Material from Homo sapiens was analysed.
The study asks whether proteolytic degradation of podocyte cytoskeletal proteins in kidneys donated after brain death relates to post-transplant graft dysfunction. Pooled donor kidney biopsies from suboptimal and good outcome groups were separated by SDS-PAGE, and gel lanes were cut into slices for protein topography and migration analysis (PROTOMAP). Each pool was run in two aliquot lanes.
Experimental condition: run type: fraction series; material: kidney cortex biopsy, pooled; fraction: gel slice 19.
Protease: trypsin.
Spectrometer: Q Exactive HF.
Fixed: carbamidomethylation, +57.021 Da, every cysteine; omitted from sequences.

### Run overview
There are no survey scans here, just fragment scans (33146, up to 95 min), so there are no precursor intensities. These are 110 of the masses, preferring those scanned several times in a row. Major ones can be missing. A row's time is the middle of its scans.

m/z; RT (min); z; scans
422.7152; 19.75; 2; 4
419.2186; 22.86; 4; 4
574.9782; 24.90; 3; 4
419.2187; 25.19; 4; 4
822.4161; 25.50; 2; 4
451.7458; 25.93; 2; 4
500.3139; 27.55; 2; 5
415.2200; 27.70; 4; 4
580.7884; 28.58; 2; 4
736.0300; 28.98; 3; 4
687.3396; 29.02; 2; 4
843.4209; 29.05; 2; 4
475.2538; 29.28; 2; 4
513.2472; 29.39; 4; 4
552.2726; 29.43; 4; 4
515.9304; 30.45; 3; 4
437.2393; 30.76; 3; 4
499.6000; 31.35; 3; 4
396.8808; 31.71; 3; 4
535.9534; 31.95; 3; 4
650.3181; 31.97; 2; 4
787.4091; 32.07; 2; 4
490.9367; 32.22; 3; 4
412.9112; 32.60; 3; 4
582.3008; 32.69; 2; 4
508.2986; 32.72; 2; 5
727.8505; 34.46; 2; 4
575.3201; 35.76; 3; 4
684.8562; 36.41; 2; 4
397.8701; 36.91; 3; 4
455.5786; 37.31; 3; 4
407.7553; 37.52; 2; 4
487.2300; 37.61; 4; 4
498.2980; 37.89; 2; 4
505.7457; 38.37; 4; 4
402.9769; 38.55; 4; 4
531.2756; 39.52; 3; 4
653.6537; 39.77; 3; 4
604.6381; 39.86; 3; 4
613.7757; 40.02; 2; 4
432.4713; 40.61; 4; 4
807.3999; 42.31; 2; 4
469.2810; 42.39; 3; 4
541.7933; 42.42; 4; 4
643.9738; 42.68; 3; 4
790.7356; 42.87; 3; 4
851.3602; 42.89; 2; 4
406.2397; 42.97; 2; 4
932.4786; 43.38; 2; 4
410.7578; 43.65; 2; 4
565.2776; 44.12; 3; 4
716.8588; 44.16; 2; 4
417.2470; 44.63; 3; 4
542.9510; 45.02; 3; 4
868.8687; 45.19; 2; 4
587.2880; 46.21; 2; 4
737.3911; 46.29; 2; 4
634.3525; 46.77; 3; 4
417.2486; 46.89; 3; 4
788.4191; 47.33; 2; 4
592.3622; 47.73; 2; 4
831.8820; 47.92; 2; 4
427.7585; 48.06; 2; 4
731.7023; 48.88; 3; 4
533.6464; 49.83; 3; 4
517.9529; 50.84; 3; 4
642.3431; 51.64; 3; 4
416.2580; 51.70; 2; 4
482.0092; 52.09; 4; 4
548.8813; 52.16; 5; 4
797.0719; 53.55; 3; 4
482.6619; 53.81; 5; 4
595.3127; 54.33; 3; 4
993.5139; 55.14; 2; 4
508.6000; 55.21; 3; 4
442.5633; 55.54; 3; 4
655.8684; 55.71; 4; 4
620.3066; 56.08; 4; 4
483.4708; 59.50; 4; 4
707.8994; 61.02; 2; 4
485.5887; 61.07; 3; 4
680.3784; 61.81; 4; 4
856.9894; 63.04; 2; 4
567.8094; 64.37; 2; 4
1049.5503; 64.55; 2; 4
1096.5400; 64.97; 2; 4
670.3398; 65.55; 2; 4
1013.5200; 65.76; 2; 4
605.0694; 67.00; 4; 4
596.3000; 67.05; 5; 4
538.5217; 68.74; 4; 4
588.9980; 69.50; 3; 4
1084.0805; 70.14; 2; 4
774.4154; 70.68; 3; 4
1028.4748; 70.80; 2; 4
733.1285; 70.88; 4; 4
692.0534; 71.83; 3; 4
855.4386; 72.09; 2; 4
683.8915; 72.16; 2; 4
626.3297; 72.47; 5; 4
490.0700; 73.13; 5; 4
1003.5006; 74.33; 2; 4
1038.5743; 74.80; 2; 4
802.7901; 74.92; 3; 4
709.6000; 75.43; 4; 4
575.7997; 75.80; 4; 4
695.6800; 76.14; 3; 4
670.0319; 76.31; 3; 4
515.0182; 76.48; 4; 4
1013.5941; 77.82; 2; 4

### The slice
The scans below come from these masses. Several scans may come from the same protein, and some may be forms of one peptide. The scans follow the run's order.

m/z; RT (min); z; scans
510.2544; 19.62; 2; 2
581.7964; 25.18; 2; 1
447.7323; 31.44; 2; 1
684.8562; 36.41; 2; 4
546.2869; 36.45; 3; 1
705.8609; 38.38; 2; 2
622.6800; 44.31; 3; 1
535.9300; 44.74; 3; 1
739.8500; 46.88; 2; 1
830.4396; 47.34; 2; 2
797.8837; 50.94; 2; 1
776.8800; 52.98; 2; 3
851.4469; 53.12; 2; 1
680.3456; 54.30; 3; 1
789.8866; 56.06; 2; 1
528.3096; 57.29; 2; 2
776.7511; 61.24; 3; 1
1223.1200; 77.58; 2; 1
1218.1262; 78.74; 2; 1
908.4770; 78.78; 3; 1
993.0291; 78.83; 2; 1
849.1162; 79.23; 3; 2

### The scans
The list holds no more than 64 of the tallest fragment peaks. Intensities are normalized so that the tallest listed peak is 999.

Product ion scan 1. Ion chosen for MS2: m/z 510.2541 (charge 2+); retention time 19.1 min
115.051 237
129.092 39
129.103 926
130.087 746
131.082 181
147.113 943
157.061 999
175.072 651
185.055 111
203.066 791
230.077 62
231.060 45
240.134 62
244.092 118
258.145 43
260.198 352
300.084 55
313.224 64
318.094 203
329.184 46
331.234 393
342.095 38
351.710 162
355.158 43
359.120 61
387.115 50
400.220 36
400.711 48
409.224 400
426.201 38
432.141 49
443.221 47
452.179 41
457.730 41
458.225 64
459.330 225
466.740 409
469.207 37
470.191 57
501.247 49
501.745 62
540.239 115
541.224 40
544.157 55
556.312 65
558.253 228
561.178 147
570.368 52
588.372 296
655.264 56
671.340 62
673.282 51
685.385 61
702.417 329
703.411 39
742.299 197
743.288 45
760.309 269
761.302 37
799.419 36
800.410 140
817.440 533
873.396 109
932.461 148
Assigned peaks:
m/z 147.113: y1 +K
m/z 260.198: y2 +L
m/z 331.234: y3 +A
m/z 459.330: y4 +K
m/z 588.372: y5 +E
m/z 702.417: y6 +N
m/z 351.710: y6++
m/z 817.440: y7 +D
m/z 409.224: y7++
m/z 932.461: y8 +D
m/z 466.740: y8++
m/z 203.066: b2 +SD
m/z 318.094: b3 +D
m/z 432.141: b4 +N
m/z 561.178: b5 +E
m/z 760.309: b7 +KA
m/z 873.396: b8 +L
m/z 129.103: y1-H2O
m/z 130.087: y1-NH3
m/z 313.224: y3-H2O
m/z 570.368: y5-H2O
m/z 685.385: y6-NH3
m/z 800.410: y7-NH3
m/z 400.220: y7-H2O++
m/z 400.711: y7-NH3++
m/z 457.730: y8-H2O++
m/z 458.225: y8-NH3++
m/z 185.055: b2-H2O
m/z 300.084: b3-H2O
m/z 544.157: b5-NH3
m/z 742.299: b7-H2O
m/z 743.288: b7-NH3
m/z 175.072: a2
m/z 501.247: precursor-H2O++
m/z 501.745: precursor-NH3++
m/z 230.077: internal DN
m/z 231.060: internal DD
m/z 240.134: internal EK-H2O
m/z 244.092: internal NE
m/z 258.145: internal EK
m/z 329.184: internal EKA
m/z 359.120: internal DNE
Match: SDDNEKALK (99%)
Protein: Adenylate kinase 2, mitochondrial (AK2, P54819)

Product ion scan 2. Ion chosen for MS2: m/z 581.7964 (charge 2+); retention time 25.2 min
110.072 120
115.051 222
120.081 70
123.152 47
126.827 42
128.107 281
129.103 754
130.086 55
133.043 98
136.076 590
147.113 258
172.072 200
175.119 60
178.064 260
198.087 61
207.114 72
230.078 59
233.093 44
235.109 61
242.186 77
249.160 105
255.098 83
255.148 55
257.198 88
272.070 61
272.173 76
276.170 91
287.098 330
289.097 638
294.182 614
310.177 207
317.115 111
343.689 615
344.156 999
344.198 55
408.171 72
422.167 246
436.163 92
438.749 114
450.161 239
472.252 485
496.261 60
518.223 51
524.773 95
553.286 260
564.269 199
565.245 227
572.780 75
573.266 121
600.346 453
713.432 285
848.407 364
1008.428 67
Assigned peaks:
m/z 344.156: y5
m/z 472.252: y6 +K
m/z 600.346: y7 +K
m/z 713.432: y8 +L
m/z 438.749: y9++ +Y
m/z 496.261: y10++ +D
m/z 524.773: y11++ +G
m/z 553.286: y12++ +G
m/z 115.051: b2 +GG
m/z 172.072: b3 +G
m/z 287.098: b4 +D
m/z 450.161: b5 +Y
m/z 422.167: a5
m/z 230.078: internal GGD
m/z 136.076: imm(Y)
Match: GGGDYLKKPGGGG (99%)
Protein: 1-acyl-sn-glycerol-3-phosphate acyltransferase alpha (AGPAT1, Q99943)

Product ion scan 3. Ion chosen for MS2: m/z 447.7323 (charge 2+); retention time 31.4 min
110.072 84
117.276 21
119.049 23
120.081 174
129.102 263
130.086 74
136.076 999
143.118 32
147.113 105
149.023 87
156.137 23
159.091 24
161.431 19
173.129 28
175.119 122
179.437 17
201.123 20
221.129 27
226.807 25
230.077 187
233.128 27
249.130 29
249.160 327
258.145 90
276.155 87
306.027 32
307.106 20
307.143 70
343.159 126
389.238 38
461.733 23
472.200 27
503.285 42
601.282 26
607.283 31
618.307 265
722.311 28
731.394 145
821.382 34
Assigned peaks:
m/z 147.113: y1 +K
m/z 276.155: y2 +E
m/z 389.238: y3 +L
m/z 503.285: y4 +N
m/z 618.307: y5 +D
m/z 731.394: y6 +I
m/z 129.102: y1-H2O
m/z 130.086: y1-NH3
m/z 258.145: y2-H2O
m/z 601.282: y5-NH3
m/z 249.160: a2
m/z 230.077: internal DN
m/z 343.159: internal IDN
m/z 472.200: internal DNLE
m/z 136.076: imm(Y)
Match: YIDNLEK (99%)
Protein: Integrin alpha-6 (ITGA6, P23229)

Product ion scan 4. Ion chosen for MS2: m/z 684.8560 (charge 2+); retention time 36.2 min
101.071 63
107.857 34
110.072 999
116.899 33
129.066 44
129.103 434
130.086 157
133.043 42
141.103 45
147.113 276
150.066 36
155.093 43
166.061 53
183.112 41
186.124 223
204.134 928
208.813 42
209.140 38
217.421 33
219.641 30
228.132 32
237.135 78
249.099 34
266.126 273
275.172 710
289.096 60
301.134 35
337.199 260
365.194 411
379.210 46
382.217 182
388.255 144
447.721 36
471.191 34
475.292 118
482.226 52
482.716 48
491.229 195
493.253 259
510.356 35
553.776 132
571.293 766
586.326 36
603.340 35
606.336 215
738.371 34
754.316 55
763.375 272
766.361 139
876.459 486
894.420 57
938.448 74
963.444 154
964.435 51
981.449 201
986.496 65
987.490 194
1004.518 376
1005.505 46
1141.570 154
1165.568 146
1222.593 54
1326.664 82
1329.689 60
Assigned peaks:
m/z 147.113: y1 +K
m/z 204.134: y2 +G
m/z 275.172: y3 +A
m/z 388.255: y4 +L
m/z 475.292: y5 +S
m/z 603.340: y6 +Q
m/z 763.375: y7 +C
m/z 876.459: y8 +L
m/z 1004.518: y9 +Q
m/z 1141.570: y10 +H
m/z 571.293: y10++
m/z 129.066: b2 +GA
m/z 228.132: b3 +V
m/z 365.194: b4 +H
m/z 493.253: b5 +Q
m/z 606.336: b6 +L
m/z 766.361: b7 +C
m/z 894.420: b8 +Q
m/z 447.721: b8++
m/z 981.449: b9 +S
m/z 491.229: b9++
m/z 1165.568: b11 +LA
m/z 1222.593: b12 +G
m/z 129.103: y1-H2O
m/z 130.086: y1-NH3
m/z 186.124: y2-H2O
m/z 586.326: y6-NH3
m/z 986.496: y9-H2O
m/z 987.490: y9-NH3
m/z 963.444: b9-H2O
m/z 964.435: b9-NH3
m/z 482.226: b9-H2O++
m/z 482.716: b9-NH3++
m/z 101.071: a2
m/z 337.199: a4
m/z 738.371: a7
m/z 209.140: internal VH-CO
m/z 237.135: internal VH
m/z 266.126: internal HQ
m/z 289.096: internal CQ
m/z 379.210: internal HQL
m/z 110.072: imm(H)
m/z 133.043: imm(C(cam))
Match: GAVHQLCQSLAGK (99%)
Protein: Dihydropteridine reductase (QDPR, P09417)

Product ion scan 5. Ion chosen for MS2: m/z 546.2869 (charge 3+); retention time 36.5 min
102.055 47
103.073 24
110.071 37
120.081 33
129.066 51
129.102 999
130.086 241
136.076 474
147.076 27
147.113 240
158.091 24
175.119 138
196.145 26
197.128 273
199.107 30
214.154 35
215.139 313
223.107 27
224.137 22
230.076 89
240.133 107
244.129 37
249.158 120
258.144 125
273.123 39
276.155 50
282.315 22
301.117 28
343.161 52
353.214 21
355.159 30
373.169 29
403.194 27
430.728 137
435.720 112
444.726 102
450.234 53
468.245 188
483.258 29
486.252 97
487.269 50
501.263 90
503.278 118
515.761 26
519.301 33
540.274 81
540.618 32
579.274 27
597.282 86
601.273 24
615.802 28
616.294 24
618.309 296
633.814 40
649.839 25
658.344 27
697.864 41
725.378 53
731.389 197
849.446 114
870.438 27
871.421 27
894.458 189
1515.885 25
Compared with scan 3, this peptide measures about 742.39 Da heavier. The peaks in common include scan 3's y1, y2, y4, y5 and y6.
Assigned peaks:
m/z 147.113: y1 +K
m/z 276.155: y2 +E
m/z 503.278: y4 +NL
m/z 618.309: y5 +D
m/z 731.389: y6 +I
m/z 894.458: y7 +Y
m/z 633.814: y10++ +DEK
m/z 697.864: y11++ +K
m/z 486.252: b4
m/z 129.102: y1-H2O
m/z 130.086: y1-NH3
m/z 258.144: y2-H2O
m/z 353.214: b3-H2O
m/z 468.245: b4-H2O
m/z 597.282: b5-H2O
m/z 725.378: b6-H2O
m/z 444.726: b7-H2O++
m/z 501.263: b8-H2O++
m/z 615.802: b10-H2O++
m/z 616.294: b10-NH3++
m/z 102.055: a1
m/z 215.139: a2
m/z 540.274: precursor-H2O+++
m/z 230.076: internal DN
m/z 244.129: internal KD
m/z 343.161: internal IDN
m/z 355.159: internal KDE-H2O
m/z 373.169: internal KDE
m/z 136.076: imm(Y)
Match: EIKDEKYIDNLEK (99%)
Protein: Integrin alpha-6 (ITGA6, P23229)

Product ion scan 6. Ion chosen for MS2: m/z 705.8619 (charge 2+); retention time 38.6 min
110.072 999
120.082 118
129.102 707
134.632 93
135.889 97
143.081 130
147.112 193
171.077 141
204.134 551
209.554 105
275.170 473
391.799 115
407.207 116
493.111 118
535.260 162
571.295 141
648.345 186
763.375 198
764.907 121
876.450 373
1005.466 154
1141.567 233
Compared with scan 4, the neutral mass is about 42.01 Da heavier. The peaks in common include that scan's y1, y2, y3, y7, y8, y10 and y10++. Moved by the same mass: scan 4's b2 to 171.077, b4 to 407.207, b5 to 535.260, b6 to 648.345.
Assigned peaks:
m/z 147.112: y1 +K
m/z 204.134: y2 +G
m/z 275.170: y3 +A
m/z 763.375: y7
m/z 876.450: y8 +L
m/z 1141.567: y10 +HQ
m/z 571.295: y10++
m/z 171.077: b2 +[Acetyl]-GA
m/z 407.207: b4 +VH
m/z 535.260: b5 +Q
m/z 648.345: b6 +L
m/z 129.102: y1-H2O
m/z 1005.466: b9-H2O
m/z 143.081: a2
m/z 110.072: imm(H)
Match: [Acetyl]-GAVHQLCQSLAGK (85%); alternatively something unlisted (15%)
Protein: Dihydropteridine reductase (QDPR, P09417)

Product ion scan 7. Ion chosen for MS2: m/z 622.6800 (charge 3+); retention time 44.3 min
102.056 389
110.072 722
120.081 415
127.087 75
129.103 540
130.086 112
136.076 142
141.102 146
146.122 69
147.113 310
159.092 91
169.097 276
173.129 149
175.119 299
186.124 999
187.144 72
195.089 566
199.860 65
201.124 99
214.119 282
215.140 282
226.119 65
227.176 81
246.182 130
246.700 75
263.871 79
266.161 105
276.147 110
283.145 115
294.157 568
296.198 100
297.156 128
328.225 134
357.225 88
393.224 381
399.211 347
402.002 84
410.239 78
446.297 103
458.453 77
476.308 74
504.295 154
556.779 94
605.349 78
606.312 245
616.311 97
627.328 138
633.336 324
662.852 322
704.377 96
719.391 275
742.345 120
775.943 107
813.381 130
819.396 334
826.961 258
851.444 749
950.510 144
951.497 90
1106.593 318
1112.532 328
Assigned peaks:
m/z 175.119: y1 +R
m/z 399.211: y3 +HS
m/z 627.328: y5 +LD
m/z 742.345: y6 +D
m/z 813.381: y7 +A
m/z 1112.532: y10 +GNK
m/z 556.779: y10++
m/z 606.312: y11++ +V
m/z 662.852: y12++ +L
m/z 719.391: y13++ +I
m/z 775.943: y14++ +L
m/z 214.119: b2 +NV
m/z 297.156: b3-H2O
m/z 410.239: b4-H2O
m/z 186.124: a2
m/z 328.225: internal TLI
m/z 110.072: imm(H)
Match: NVTLILVGNKADLDHSR isolated at M+1 (99%)
Protein: Ras-related and estrogen-regulated growth inhibitor (RERG, Q96A58)

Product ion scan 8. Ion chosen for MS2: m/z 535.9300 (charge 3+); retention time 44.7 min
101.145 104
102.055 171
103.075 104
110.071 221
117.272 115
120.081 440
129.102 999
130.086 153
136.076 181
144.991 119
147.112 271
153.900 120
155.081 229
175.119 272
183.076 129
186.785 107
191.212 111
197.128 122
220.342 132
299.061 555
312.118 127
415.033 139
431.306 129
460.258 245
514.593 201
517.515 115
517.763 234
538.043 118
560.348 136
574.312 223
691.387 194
Assigned peaks:
m/z 147.112: y1 +K
m/z 431.306: y3 +KR
m/z 560.348: y4 +E
m/z 691.387: y5 +M
m/z 460.258: y7++ +DL
m/z 517.763: y8++ +D
m/z 574.312: y9++ +L
m/z 183.076: b2 +[Gln->pyro-Glu]-QA
m/z 312.118: b3 +E
m/z 129.102: y1-H2O
m/z 130.086: y1-NH3
m/z 155.081: a2
m/z 514.593: precursor-CH4SO+++
m/z 102.055: imm(E)
Match: [Gln->pyro-Glu]-QAEM[Oxidation]LDDLMEKRK (90%)
Protein: Adenylate kinase 2, mitochondrial (AK2, P54819)

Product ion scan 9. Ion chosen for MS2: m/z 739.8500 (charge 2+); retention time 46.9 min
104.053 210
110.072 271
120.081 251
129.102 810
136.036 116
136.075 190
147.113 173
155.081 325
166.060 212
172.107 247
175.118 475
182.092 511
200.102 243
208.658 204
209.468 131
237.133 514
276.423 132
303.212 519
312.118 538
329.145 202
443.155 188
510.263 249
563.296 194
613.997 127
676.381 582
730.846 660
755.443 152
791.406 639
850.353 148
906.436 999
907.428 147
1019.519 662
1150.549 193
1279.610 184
Assigned peaks:
m/z 175.118: y1 +R
m/z 303.212: y2 +K
m/z 563.296: y4 +ME
m/z 676.381: y5 +L
m/z 791.406: y6 +D
m/z 906.436: y7 +D
m/z 1019.519: y8 +L
m/z 510.263: y8++
m/z 1150.549: y9 +M
m/z 1279.610: y10 +E
m/z 200.102: b2 +QA
m/z 329.145: b3 +E
m/z 182.092: b2-H2O
m/z 312.118: b3-NH3
m/z 443.155: b4-NH3
m/z 172.107: a2
m/z 730.846: precursor-H2O++
m/z 104.053: imm(M)
Match: QAEMLDDLMEKR (99%)
Protein: Adenylate kinase 2, mitochondrial (AK2, P54819)

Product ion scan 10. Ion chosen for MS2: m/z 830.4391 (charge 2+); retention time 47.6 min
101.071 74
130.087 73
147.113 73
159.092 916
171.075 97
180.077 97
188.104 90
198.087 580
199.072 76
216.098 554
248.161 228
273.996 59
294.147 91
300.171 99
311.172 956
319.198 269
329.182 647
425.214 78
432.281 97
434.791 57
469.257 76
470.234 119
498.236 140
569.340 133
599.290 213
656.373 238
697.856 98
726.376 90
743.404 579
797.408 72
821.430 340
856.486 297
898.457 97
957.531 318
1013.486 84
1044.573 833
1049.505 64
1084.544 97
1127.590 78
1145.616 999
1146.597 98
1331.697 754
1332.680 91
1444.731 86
Assigned peaks:
m/z 147.113: y1 +K
m/z 248.161: y2 +T
m/z 319.198: y3 +A
m/z 432.281: y4 +L
m/z 569.340: y5 +H
m/z 656.373: y6 +S
m/z 743.404: y7 +S
m/z 856.486: y8 +I
m/z 957.531: y9 +T
m/z 1044.573: y10 +S
m/z 1145.616: y11 +T
m/z 1331.697: y12 +W
m/z 216.098: b2 +QS
m/z 329.182: b3 +I
m/z 130.087: y1-NH3
m/z 726.376: y7-NH3
m/z 198.087: b2-H2O
m/z 199.072: b2-NH3
m/z 311.172: b3-H2O
m/z 498.236: b4-NH3
m/z 697.856: b13-H2O++
m/z 101.071: a1
m/z 188.104: a2
m/z 821.430: precursor-H2O++
m/z 300.171: internal IW
m/z 425.214: internal ISSH
m/z 159.092: imm(W)
Match: QSIWTSTISSHLATK (99%)
Protein: Dihydropteridine reductase (QDPR, P09417)

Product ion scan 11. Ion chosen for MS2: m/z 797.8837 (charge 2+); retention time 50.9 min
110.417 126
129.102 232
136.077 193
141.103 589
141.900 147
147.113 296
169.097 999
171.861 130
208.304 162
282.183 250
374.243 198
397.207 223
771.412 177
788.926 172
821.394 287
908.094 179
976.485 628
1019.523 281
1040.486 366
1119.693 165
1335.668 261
Assigned peaks:
m/z 147.113: y1 +K
m/z 1040.486: y10
m/z 169.097: b2 +[Delta:H(2)C(2)]-AA
m/z 282.183: b3 +L
m/z 397.207: b4 +D
m/z 129.102: y1-H2O
m/z 976.485: y10-CH4SO
m/z 141.103: a2
m/z 136.077: imm(Y)
Match: [Delta:H(2)C(2)]-AALDGTPGM[Oxidation]IGYGMAK (25%); alternatively [Delta:H(2)C(2)]-AALDGTPGMIGYGM[Oxidation]AK (10%); alternatively something unlisted (65%)
Localization is not certain.
Protein: Dihydropteridine reductase (QDPR, P09417), if the peptide is right

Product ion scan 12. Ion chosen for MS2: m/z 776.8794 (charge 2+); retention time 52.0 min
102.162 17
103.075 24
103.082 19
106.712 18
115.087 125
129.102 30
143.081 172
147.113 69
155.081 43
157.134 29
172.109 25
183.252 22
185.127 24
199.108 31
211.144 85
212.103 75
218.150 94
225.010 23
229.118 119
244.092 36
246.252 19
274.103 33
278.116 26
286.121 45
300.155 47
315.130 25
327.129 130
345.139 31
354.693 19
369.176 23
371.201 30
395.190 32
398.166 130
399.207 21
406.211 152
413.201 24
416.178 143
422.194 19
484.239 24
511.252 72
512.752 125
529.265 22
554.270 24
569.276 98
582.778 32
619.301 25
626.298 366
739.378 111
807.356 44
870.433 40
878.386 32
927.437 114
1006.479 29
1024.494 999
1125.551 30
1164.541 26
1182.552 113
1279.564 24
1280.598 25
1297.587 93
Assigned peaks:
m/z 147.113: y1 +K
m/z 218.150: y2 +A
m/z 406.211: y4 +GM
m/z 569.276: y5 +Y
m/z 626.298: y6 +G
m/z 739.378: y7 +I
m/z 870.433: y8 +M
m/z 927.437: y9 +G
m/z 1024.494: y10 +P
m/z 512.752: y10++
m/z 1125.551: y11 +T
m/z 1182.552: y12 +G
m/z 1297.587: y13 +D
m/z 143.081: b2 +AA
m/z 529.265: b6
m/z 129.102: y1-H2O
m/z 554.270: y11-H2O++
m/z 1164.541: y12-H2O
m/z 582.778: y12-H2O++
m/z 1279.564: y13-H2O
m/z 511.252: b6-H2O
m/z 115.087: a2
m/z 155.081: internal PG
m/z 157.134: internal AL-CO
m/z 185.127: internal AL
m/z 199.108: internal TP
m/z 229.118: internal LD
m/z 274.103: internal DGT
m/z 278.116: internal GYG
m/z 286.121: internal PGM
m/z 300.155: internal ALD
m/z 399.207: internal PGMI
Match: AALDGTPGMIGYGMAK (99%)
Protein: Dihydropteridine reductase (QDPR, P09417)

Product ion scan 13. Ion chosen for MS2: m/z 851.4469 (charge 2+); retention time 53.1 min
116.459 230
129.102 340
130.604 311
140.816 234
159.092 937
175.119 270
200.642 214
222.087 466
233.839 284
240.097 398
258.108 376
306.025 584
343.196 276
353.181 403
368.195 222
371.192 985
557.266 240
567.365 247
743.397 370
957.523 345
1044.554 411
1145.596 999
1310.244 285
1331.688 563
Assigned peaks:
m/z 743.397: y7
m/z 957.523: y9 +TI
m/z 1044.554: y10 +S
m/z 1145.596: y11 +T
m/z 1331.688: y12 +W
m/z 258.108: b2 +[Acetyl]-QS
m/z 371.192: b3 +I
m/z 557.266: b4 +W
m/z 129.102: y1-H2O
m/z 240.097: b2-H2O
m/z 353.181: b3-H2O
m/z 343.196: a3
m/z 159.092: imm(W)
Match: [Acetyl]-QSIWTSTISSHLATK (40%); alternatively something unlisted (60%)
Protein: Dihydropteridine reductase (QDPR, P09417), if the peptide is right

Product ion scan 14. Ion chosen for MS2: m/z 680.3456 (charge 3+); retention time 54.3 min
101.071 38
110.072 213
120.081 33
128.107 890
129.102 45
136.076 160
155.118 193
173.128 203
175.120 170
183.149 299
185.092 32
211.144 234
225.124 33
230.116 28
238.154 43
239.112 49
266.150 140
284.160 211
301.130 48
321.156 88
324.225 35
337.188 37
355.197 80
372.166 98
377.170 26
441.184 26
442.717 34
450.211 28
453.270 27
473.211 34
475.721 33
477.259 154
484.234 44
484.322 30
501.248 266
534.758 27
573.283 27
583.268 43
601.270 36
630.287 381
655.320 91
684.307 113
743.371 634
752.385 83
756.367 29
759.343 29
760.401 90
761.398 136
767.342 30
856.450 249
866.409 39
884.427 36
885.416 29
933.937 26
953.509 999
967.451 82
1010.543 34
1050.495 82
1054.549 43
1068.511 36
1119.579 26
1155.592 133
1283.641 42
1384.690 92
Assigned peaks:
m/z 175.120: y1 +R
m/z 501.248: y3 +YY
m/z 630.287: y4 +E
m/z 743.371: y5 +I
m/z 856.450: y6 +L
m/z 953.509: y7 +P
m/z 477.259: y7++
m/z 1054.549: y8 +T
m/z 1155.592: y9 +T
m/z 1384.690: y11 +TQ
m/z 761.398: y12++ +H
m/z 284.160: b2 +[Acetyl]-LQ
m/z 355.197: b3 +A
m/z 655.320: b5 +YH
m/z 756.367: b6 +T
m/z 884.427: b7 +Q
m/z 442.717: b7++
m/z 321.156: y2-NH3
m/z 752.385: y12-H2O++
m/z 266.150: b2-H2O
m/z 337.188: b3-H2O
m/z 866.409: b7-H2O
m/z 967.451: b8-H2O
m/z 484.234: b8-H2O++
m/z 1068.511: b9-H2O
m/z 534.758: b9-H2O++
m/z 128.107: a1
m/z 183.149: internal PL-CO
m/z 211.144: internal PL
m/z 230.116: internal TQ
m/z 239.112: internal HT
m/z 301.130: internal YH
m/z 372.166: internal AYH
m/z 453.270: internal PLIE
m/z 473.211: internal AYHT
m/z 101.071: imm(Q)
m/z 110.072: imm(H)
m/z 136.076: imm(Y)
Match: [Acetyl]-LQAYHTQTTPLIEYYR (85%); alternatively something unlisted (15%)
Protein: Adenylate kinase 2, mitochondrial (AK2, P54819)

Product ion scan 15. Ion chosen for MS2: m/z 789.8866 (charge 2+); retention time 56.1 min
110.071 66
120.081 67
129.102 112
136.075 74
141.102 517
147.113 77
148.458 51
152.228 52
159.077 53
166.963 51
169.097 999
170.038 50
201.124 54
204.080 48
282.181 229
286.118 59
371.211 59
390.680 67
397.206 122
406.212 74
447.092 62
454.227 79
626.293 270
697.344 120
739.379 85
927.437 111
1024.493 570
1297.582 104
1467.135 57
Compared with scan 12, the neutral mass is about 26.01 Da heavier. The peaks in common include that scan's y1, y4, y6, y7, y9, y10 and y13. Moved by the same mass: that scan's b2 to 169.097.
Assigned peaks:
m/z 147.113: y1 +K
m/z 406.212: y4 +GMA
m/z 626.293: y6 +GY
m/z 739.379: y7 +I
m/z 927.437: y9 +GM
m/z 1024.493: y10 +P
m/z 1297.582: y13 +DGT
m/z 169.097: b2 +[Delta:H(2)C(2)]-AA
m/z 282.181: b3 +L
m/z 397.206: b4 +D
m/z 454.227: b5 +G
m/z 129.102: y1-H2O
m/z 201.124: y2-NH3
m/z 141.102: a2
m/z 159.077: internal GT
m/z 136.075: imm(Y)
Match: [Delta:H(2)C(2)]-AALDGTPGMIGYGMAK (90%)
Protein: Dihydropteridine reductase (QDPR, P09417)

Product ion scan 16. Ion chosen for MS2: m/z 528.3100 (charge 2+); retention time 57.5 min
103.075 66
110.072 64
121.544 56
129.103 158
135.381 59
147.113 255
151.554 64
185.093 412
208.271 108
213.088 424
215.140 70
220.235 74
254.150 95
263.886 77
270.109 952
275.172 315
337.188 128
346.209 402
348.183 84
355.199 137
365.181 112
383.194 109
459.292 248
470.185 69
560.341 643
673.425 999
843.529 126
Assigned peaks:
m/z 147.113: y1 +K
m/z 275.172: y3 +GA
m/z 346.209: y4 +A
m/z 459.292: y5 +L
m/z 560.341: y6 +T
m/z 673.425: y7 +L
m/z 843.529: y9 +GL
m/z 213.088: b2 +[Delta:H(2)C(2)]-EG
m/z 270.109: b3 +G
m/z 383.194: b4 +L
m/z 129.103: y1-H2O
m/z 365.181: b4-H2O
m/z 185.093: a2
m/z 355.199: a4
m/z 215.140: internal LT
Match: [Delta:H(2)C(2)]-EGGLLTLAGAK (90%)
Protein: Dihydropteridine reductase (QDPR, P09417)

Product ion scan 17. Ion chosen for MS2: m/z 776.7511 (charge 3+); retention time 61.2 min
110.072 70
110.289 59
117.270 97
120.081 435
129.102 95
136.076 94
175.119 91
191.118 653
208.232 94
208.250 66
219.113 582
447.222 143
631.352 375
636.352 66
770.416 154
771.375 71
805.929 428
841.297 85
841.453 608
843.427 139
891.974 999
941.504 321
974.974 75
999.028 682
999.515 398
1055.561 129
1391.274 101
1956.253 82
Assigned peaks:
m/z 175.119: y1 +R
m/z 631.352: y6
m/z 843.427: y8 +PN[Deamidated]
m/z 770.416: y14++
m/z 805.929: y15++ +A
m/z 841.453: y16++ +A
m/z 891.974: y17++ +T
m/z 941.504: y18++ +V
m/z 999.028: y19++ +D
m/z 1055.561: y20++ +I
m/z 219.113: b2 +AF
m/z 447.222: b4 +ID
m/z 191.118: a2
m/z 120.081: imm(F)
Match: AFIDVTAAAENIRLPN[Deamidated]AGTQVR (90%)
Protein: Integrin alpha-6 (ITGA6, P23229)

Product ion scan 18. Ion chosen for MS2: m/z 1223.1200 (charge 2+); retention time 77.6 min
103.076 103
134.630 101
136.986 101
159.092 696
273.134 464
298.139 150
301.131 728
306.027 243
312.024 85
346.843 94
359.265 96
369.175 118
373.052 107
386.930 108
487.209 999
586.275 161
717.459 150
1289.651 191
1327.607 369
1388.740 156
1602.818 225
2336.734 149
Assigned peaks:
m/z 359.265: y3 +IVK
m/z 717.459: y7
m/z 1289.651: y12
m/z 1388.740: y13 +V
m/z 1602.818: y15 +DV
m/z 301.131: b2 +NW
m/z 487.209: b3 +W
m/z 586.275: b4 +V
m/z 273.134: a2
m/z 159.092: imm(W)
Match: NWWVASVDVVENEEASASIIVK (90%)
Protein: Dihydropteridine reductase (QDPR, P09417)

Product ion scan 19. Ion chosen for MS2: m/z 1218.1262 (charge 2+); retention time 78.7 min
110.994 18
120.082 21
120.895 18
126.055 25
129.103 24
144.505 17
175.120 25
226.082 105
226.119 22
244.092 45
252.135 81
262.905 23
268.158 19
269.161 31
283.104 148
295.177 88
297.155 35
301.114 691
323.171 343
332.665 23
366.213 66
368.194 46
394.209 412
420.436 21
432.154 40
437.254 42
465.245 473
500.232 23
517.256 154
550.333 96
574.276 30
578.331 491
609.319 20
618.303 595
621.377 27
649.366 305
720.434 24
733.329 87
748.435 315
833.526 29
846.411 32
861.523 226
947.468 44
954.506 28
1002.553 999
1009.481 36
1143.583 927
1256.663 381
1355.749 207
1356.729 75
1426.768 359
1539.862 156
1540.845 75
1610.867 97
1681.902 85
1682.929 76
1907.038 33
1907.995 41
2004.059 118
Assigned peaks:
m/z 175.120: y1 +R
m/z 517.256: y4 +PMN
m/z 618.303: y5 +T
m/z 733.329: y6 +D
m/z 846.411: y7 +L
m/z 947.468: y8 +T
m/z 1143.583: y10 +PV
m/z 1256.663: y11 +L
m/z 1355.749: y12 +V
m/z 1426.768: y13 +A
m/z 1539.862: y14 +I
m/z 1610.867: y15 +A
m/z 1681.902: y16 +A
m/z 1907.038: y19 +PGA
m/z 1002.553: y20++ +P
m/z 244.092: b2 +[Acetyl]-NS
m/z 301.114: b3 +G
m/z 432.154: b4 +M
m/z 1009.481: b11
m/z 500.232: y4-NH3
m/z 226.082: b2-H2O
m/z 283.104: b3-H2O
m/z 226.119: internal PGA
m/z 252.135: internal PPG
m/z 297.155: internal PGAA
m/z 323.171: internal PPGA
m/z 368.194: internal PGAAA
m/z 394.209: internal PPGAA
m/z 465.245: internal PPGAAA
Match: [Acetyl]-NSGMPPGAAAIAVLPVTLDTPMNR (80%); alternatively something unlisted (20%)
Protein: Dihydropteridine reductase (QDPR, P09417), if the peptide is right

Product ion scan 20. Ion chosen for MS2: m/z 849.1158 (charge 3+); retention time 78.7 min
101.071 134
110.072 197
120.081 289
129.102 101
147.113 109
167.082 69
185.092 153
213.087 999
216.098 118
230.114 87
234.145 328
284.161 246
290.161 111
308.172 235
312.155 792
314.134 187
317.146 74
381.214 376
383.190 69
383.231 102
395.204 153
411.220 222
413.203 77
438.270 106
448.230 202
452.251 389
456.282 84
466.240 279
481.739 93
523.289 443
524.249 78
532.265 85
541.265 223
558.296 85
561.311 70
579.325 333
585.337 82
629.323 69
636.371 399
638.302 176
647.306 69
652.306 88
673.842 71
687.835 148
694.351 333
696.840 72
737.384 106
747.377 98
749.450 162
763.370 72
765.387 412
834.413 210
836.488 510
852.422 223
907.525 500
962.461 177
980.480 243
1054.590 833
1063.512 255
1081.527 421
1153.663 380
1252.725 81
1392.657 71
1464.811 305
Assigned peaks:
m/z 147.113: y1 +K
m/z 234.145: y2 +S
m/z 381.214: y3 +F
m/z 452.251: y4 +A
m/z 523.289: y5 +A
m/z 636.371: y6 +L
m/z 749.450: y7 +I
m/z 836.488: y8 +S
m/z 907.525: y9 +A
m/z 1054.590: y10 +F
m/z 1153.663: y11 +V
m/z 1252.725: y12 +V
m/z 1464.811: y14 +PD
m/z 308.172: b3 +GIH
m/z 395.204: b4 +S
m/z 466.240: b5 +A
m/z 579.325: b6 +I
m/z 694.351: b7 +D
m/z 765.387: b8 +A
m/z 852.422: b9 +S
m/z 980.480: b10 +Q
m/z 1081.527: b11 +T
m/z 541.265: b11++
m/z 647.306: b13++ +PD
m/z 696.840: b14++ +V
m/z 129.102: y1-H2O
m/z 448.230: b5-H2O
m/z 561.311: b6-H2O
m/z 747.377: b8-H2O
m/z 834.413: b9-H2O
m/z 962.461: b10-H2O
m/z 481.739: b10-H2O++
m/z 1063.512: b11-H2O
m/z 532.265: b11-H2O++
m/z 638.302: b13-H2O++
m/z 687.835: b14-H2O++
m/z 185.092: internal PD-CO
m/z 213.087: internal PD
m/z 216.098: internal SQ
m/z 230.114: internal QT
m/z 312.155: internal PDV
m/z 314.134: internal TPD
m/z 317.146: internal SQT
m/z 413.203: internal TPDV
m/z 558.296: internal PDVVF
m/z 101.071: imm(Q)
m/z 110.072: imm(H)
m/z 120.081: imm(F)
Match: GIHSAIDASQTPDVVFASILAAFSK (99%)
Protein: Adenylate kinase 2, mitochondrial (AK2, P54819)

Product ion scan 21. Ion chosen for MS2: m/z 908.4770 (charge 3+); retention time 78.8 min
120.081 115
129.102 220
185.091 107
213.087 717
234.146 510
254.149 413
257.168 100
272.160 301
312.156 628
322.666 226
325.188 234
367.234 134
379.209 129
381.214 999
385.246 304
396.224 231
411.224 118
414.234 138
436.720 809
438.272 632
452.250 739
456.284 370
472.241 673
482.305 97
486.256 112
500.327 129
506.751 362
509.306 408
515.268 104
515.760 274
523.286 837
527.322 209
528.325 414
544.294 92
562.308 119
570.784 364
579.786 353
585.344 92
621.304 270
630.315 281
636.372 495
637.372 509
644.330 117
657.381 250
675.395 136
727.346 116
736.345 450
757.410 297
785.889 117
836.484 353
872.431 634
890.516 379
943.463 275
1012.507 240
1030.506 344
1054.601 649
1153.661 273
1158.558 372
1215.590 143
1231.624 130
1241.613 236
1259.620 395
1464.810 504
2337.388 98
Assigned peaks: nothing assigned
Match: unidentified

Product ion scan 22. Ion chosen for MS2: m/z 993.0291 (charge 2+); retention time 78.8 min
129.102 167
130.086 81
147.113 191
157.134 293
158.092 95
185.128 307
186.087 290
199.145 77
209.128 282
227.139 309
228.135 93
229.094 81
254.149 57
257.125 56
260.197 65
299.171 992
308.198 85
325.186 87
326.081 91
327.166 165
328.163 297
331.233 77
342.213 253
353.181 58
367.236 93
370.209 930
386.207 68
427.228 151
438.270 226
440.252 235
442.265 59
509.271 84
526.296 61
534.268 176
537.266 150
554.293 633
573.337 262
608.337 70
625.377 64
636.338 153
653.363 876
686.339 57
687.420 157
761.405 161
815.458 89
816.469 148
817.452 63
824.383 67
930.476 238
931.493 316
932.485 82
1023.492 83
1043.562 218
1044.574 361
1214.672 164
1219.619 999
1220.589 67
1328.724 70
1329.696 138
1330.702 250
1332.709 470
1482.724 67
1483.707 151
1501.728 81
Assigned peaks:
m/z 147.113: y1 +K
m/z 534.268: y4 +MQQ
m/z 761.405: y6 +NL
m/z 1023.492: y8 +FD
m/z 1219.619: y10 +PV
m/z 1332.709: y11 +L
m/z 227.139: b2 +[Delta:H(2)C(2)]-IS
m/z 440.252: b4 +VN
m/z 554.293: b5 +N
m/z 653.363: b6 +V
m/z 129.102: y1-H2O
m/z 130.086: y1-NH3
m/z 386.207: y3-NH3
m/z 209.128: b2-H2O
m/z 308.198: b3-H2O
m/z 537.266: b5-NH3
m/z 636.338: b6-NH3
m/z 199.145: a2
m/z 526.296: a5
m/z 328.163: internal VNN
m/z 427.228: internal VNNV
Match: [Delta:H(2)C(2)]-ISVNNVLPVFDNLMQQK (80%); alternatively something unlisted (20%)
Protein: Cathepsin D (CTSD, P07339), if the peptide is right

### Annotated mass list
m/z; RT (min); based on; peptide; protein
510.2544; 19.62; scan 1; SDDNEKALK; AK2
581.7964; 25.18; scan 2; GGGDYLKKPGGGG; AGPAT1
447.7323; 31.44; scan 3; YIDNLEK; ITGA6
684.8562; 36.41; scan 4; GAVHQLCQSLAGK; QDPR
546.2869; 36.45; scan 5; EIKDEKYIDNLEK; ITGA6
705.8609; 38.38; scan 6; [Acetyl]-GAVHQLCQSLAGK; QDPR
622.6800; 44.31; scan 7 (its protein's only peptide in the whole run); NVTLILVGNKADLDHSR isolated at M+1; RERG (rests on one peptide)
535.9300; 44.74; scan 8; [Gln->pyro-Glu]-QAEM[Oxidation]LDDLMEKRK; AK2
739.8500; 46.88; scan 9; QAEMLDDLMEKR; AK2
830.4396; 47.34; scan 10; QSIWTSTISSHLATK; QDPR
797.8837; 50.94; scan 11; [Delta:H(2)C(2)]-AALDGTPGM[Oxidation]IGYGMAK (only a guess); QDPR, if the peptide is right
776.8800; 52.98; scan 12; AALDGTPGMIGYGMAK; QDPR
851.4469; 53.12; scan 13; [Acetyl]-QSIWTSTISSHLATK (only a guess); QDPR, if the peptide is right
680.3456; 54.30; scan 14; [Acetyl]-LQAYHTQTTPLIEYYR; AK2
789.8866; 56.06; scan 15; [Delta:H(2)C(2)]-AALDGTPGMIGYGMAK; QDPR
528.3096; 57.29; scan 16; [Delta:H(2)C(2)]-EGGLLTLAGAK; QDPR
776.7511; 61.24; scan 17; AFIDVTAAAENIRLPN[Deamidated]AGTQVR; ITGA6
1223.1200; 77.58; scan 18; NWWVASVDVVENEEASASIIVK; QDPR
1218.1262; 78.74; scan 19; [Acetyl]-NSGMPPGAAAIAVLPVTLDTPMNR (uncertain); QDPR, if the peptide is right
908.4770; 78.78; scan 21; not assigned; -
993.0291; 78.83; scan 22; [Delta:H(2)C(2)]-ISVNNVLPVFDNLMQQK (uncertain); CTSD, if the peptide is right
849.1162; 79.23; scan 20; GIHSAIDASQTPDVVFASILAAFSK; AK2

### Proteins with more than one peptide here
- Scans 1, 8, 9, 14 and 20: 5 peptides of Adenylate kinase 2, mitochondrial (AK2, P54819). These scans cover residues 107-119, 176-184, 187-202 and 205-229 of its 239 residues.
- Scans 3, 5 and 17: 3 peptides of Integrin alpha-6 (ITGA6, P23229). These scans cover residues 1016-1037 and 1104-1116 of its 1130 residues.
- Scans 4, 6, 10, 12, 15, 16 and 18: 5 peptides of Dihydropteridine reductase (QDPR, P09417). These scans cover residues 34-55, 110-124 and 128-167 of its 244 residues. Scans 11, 13 and 19 may belong here too.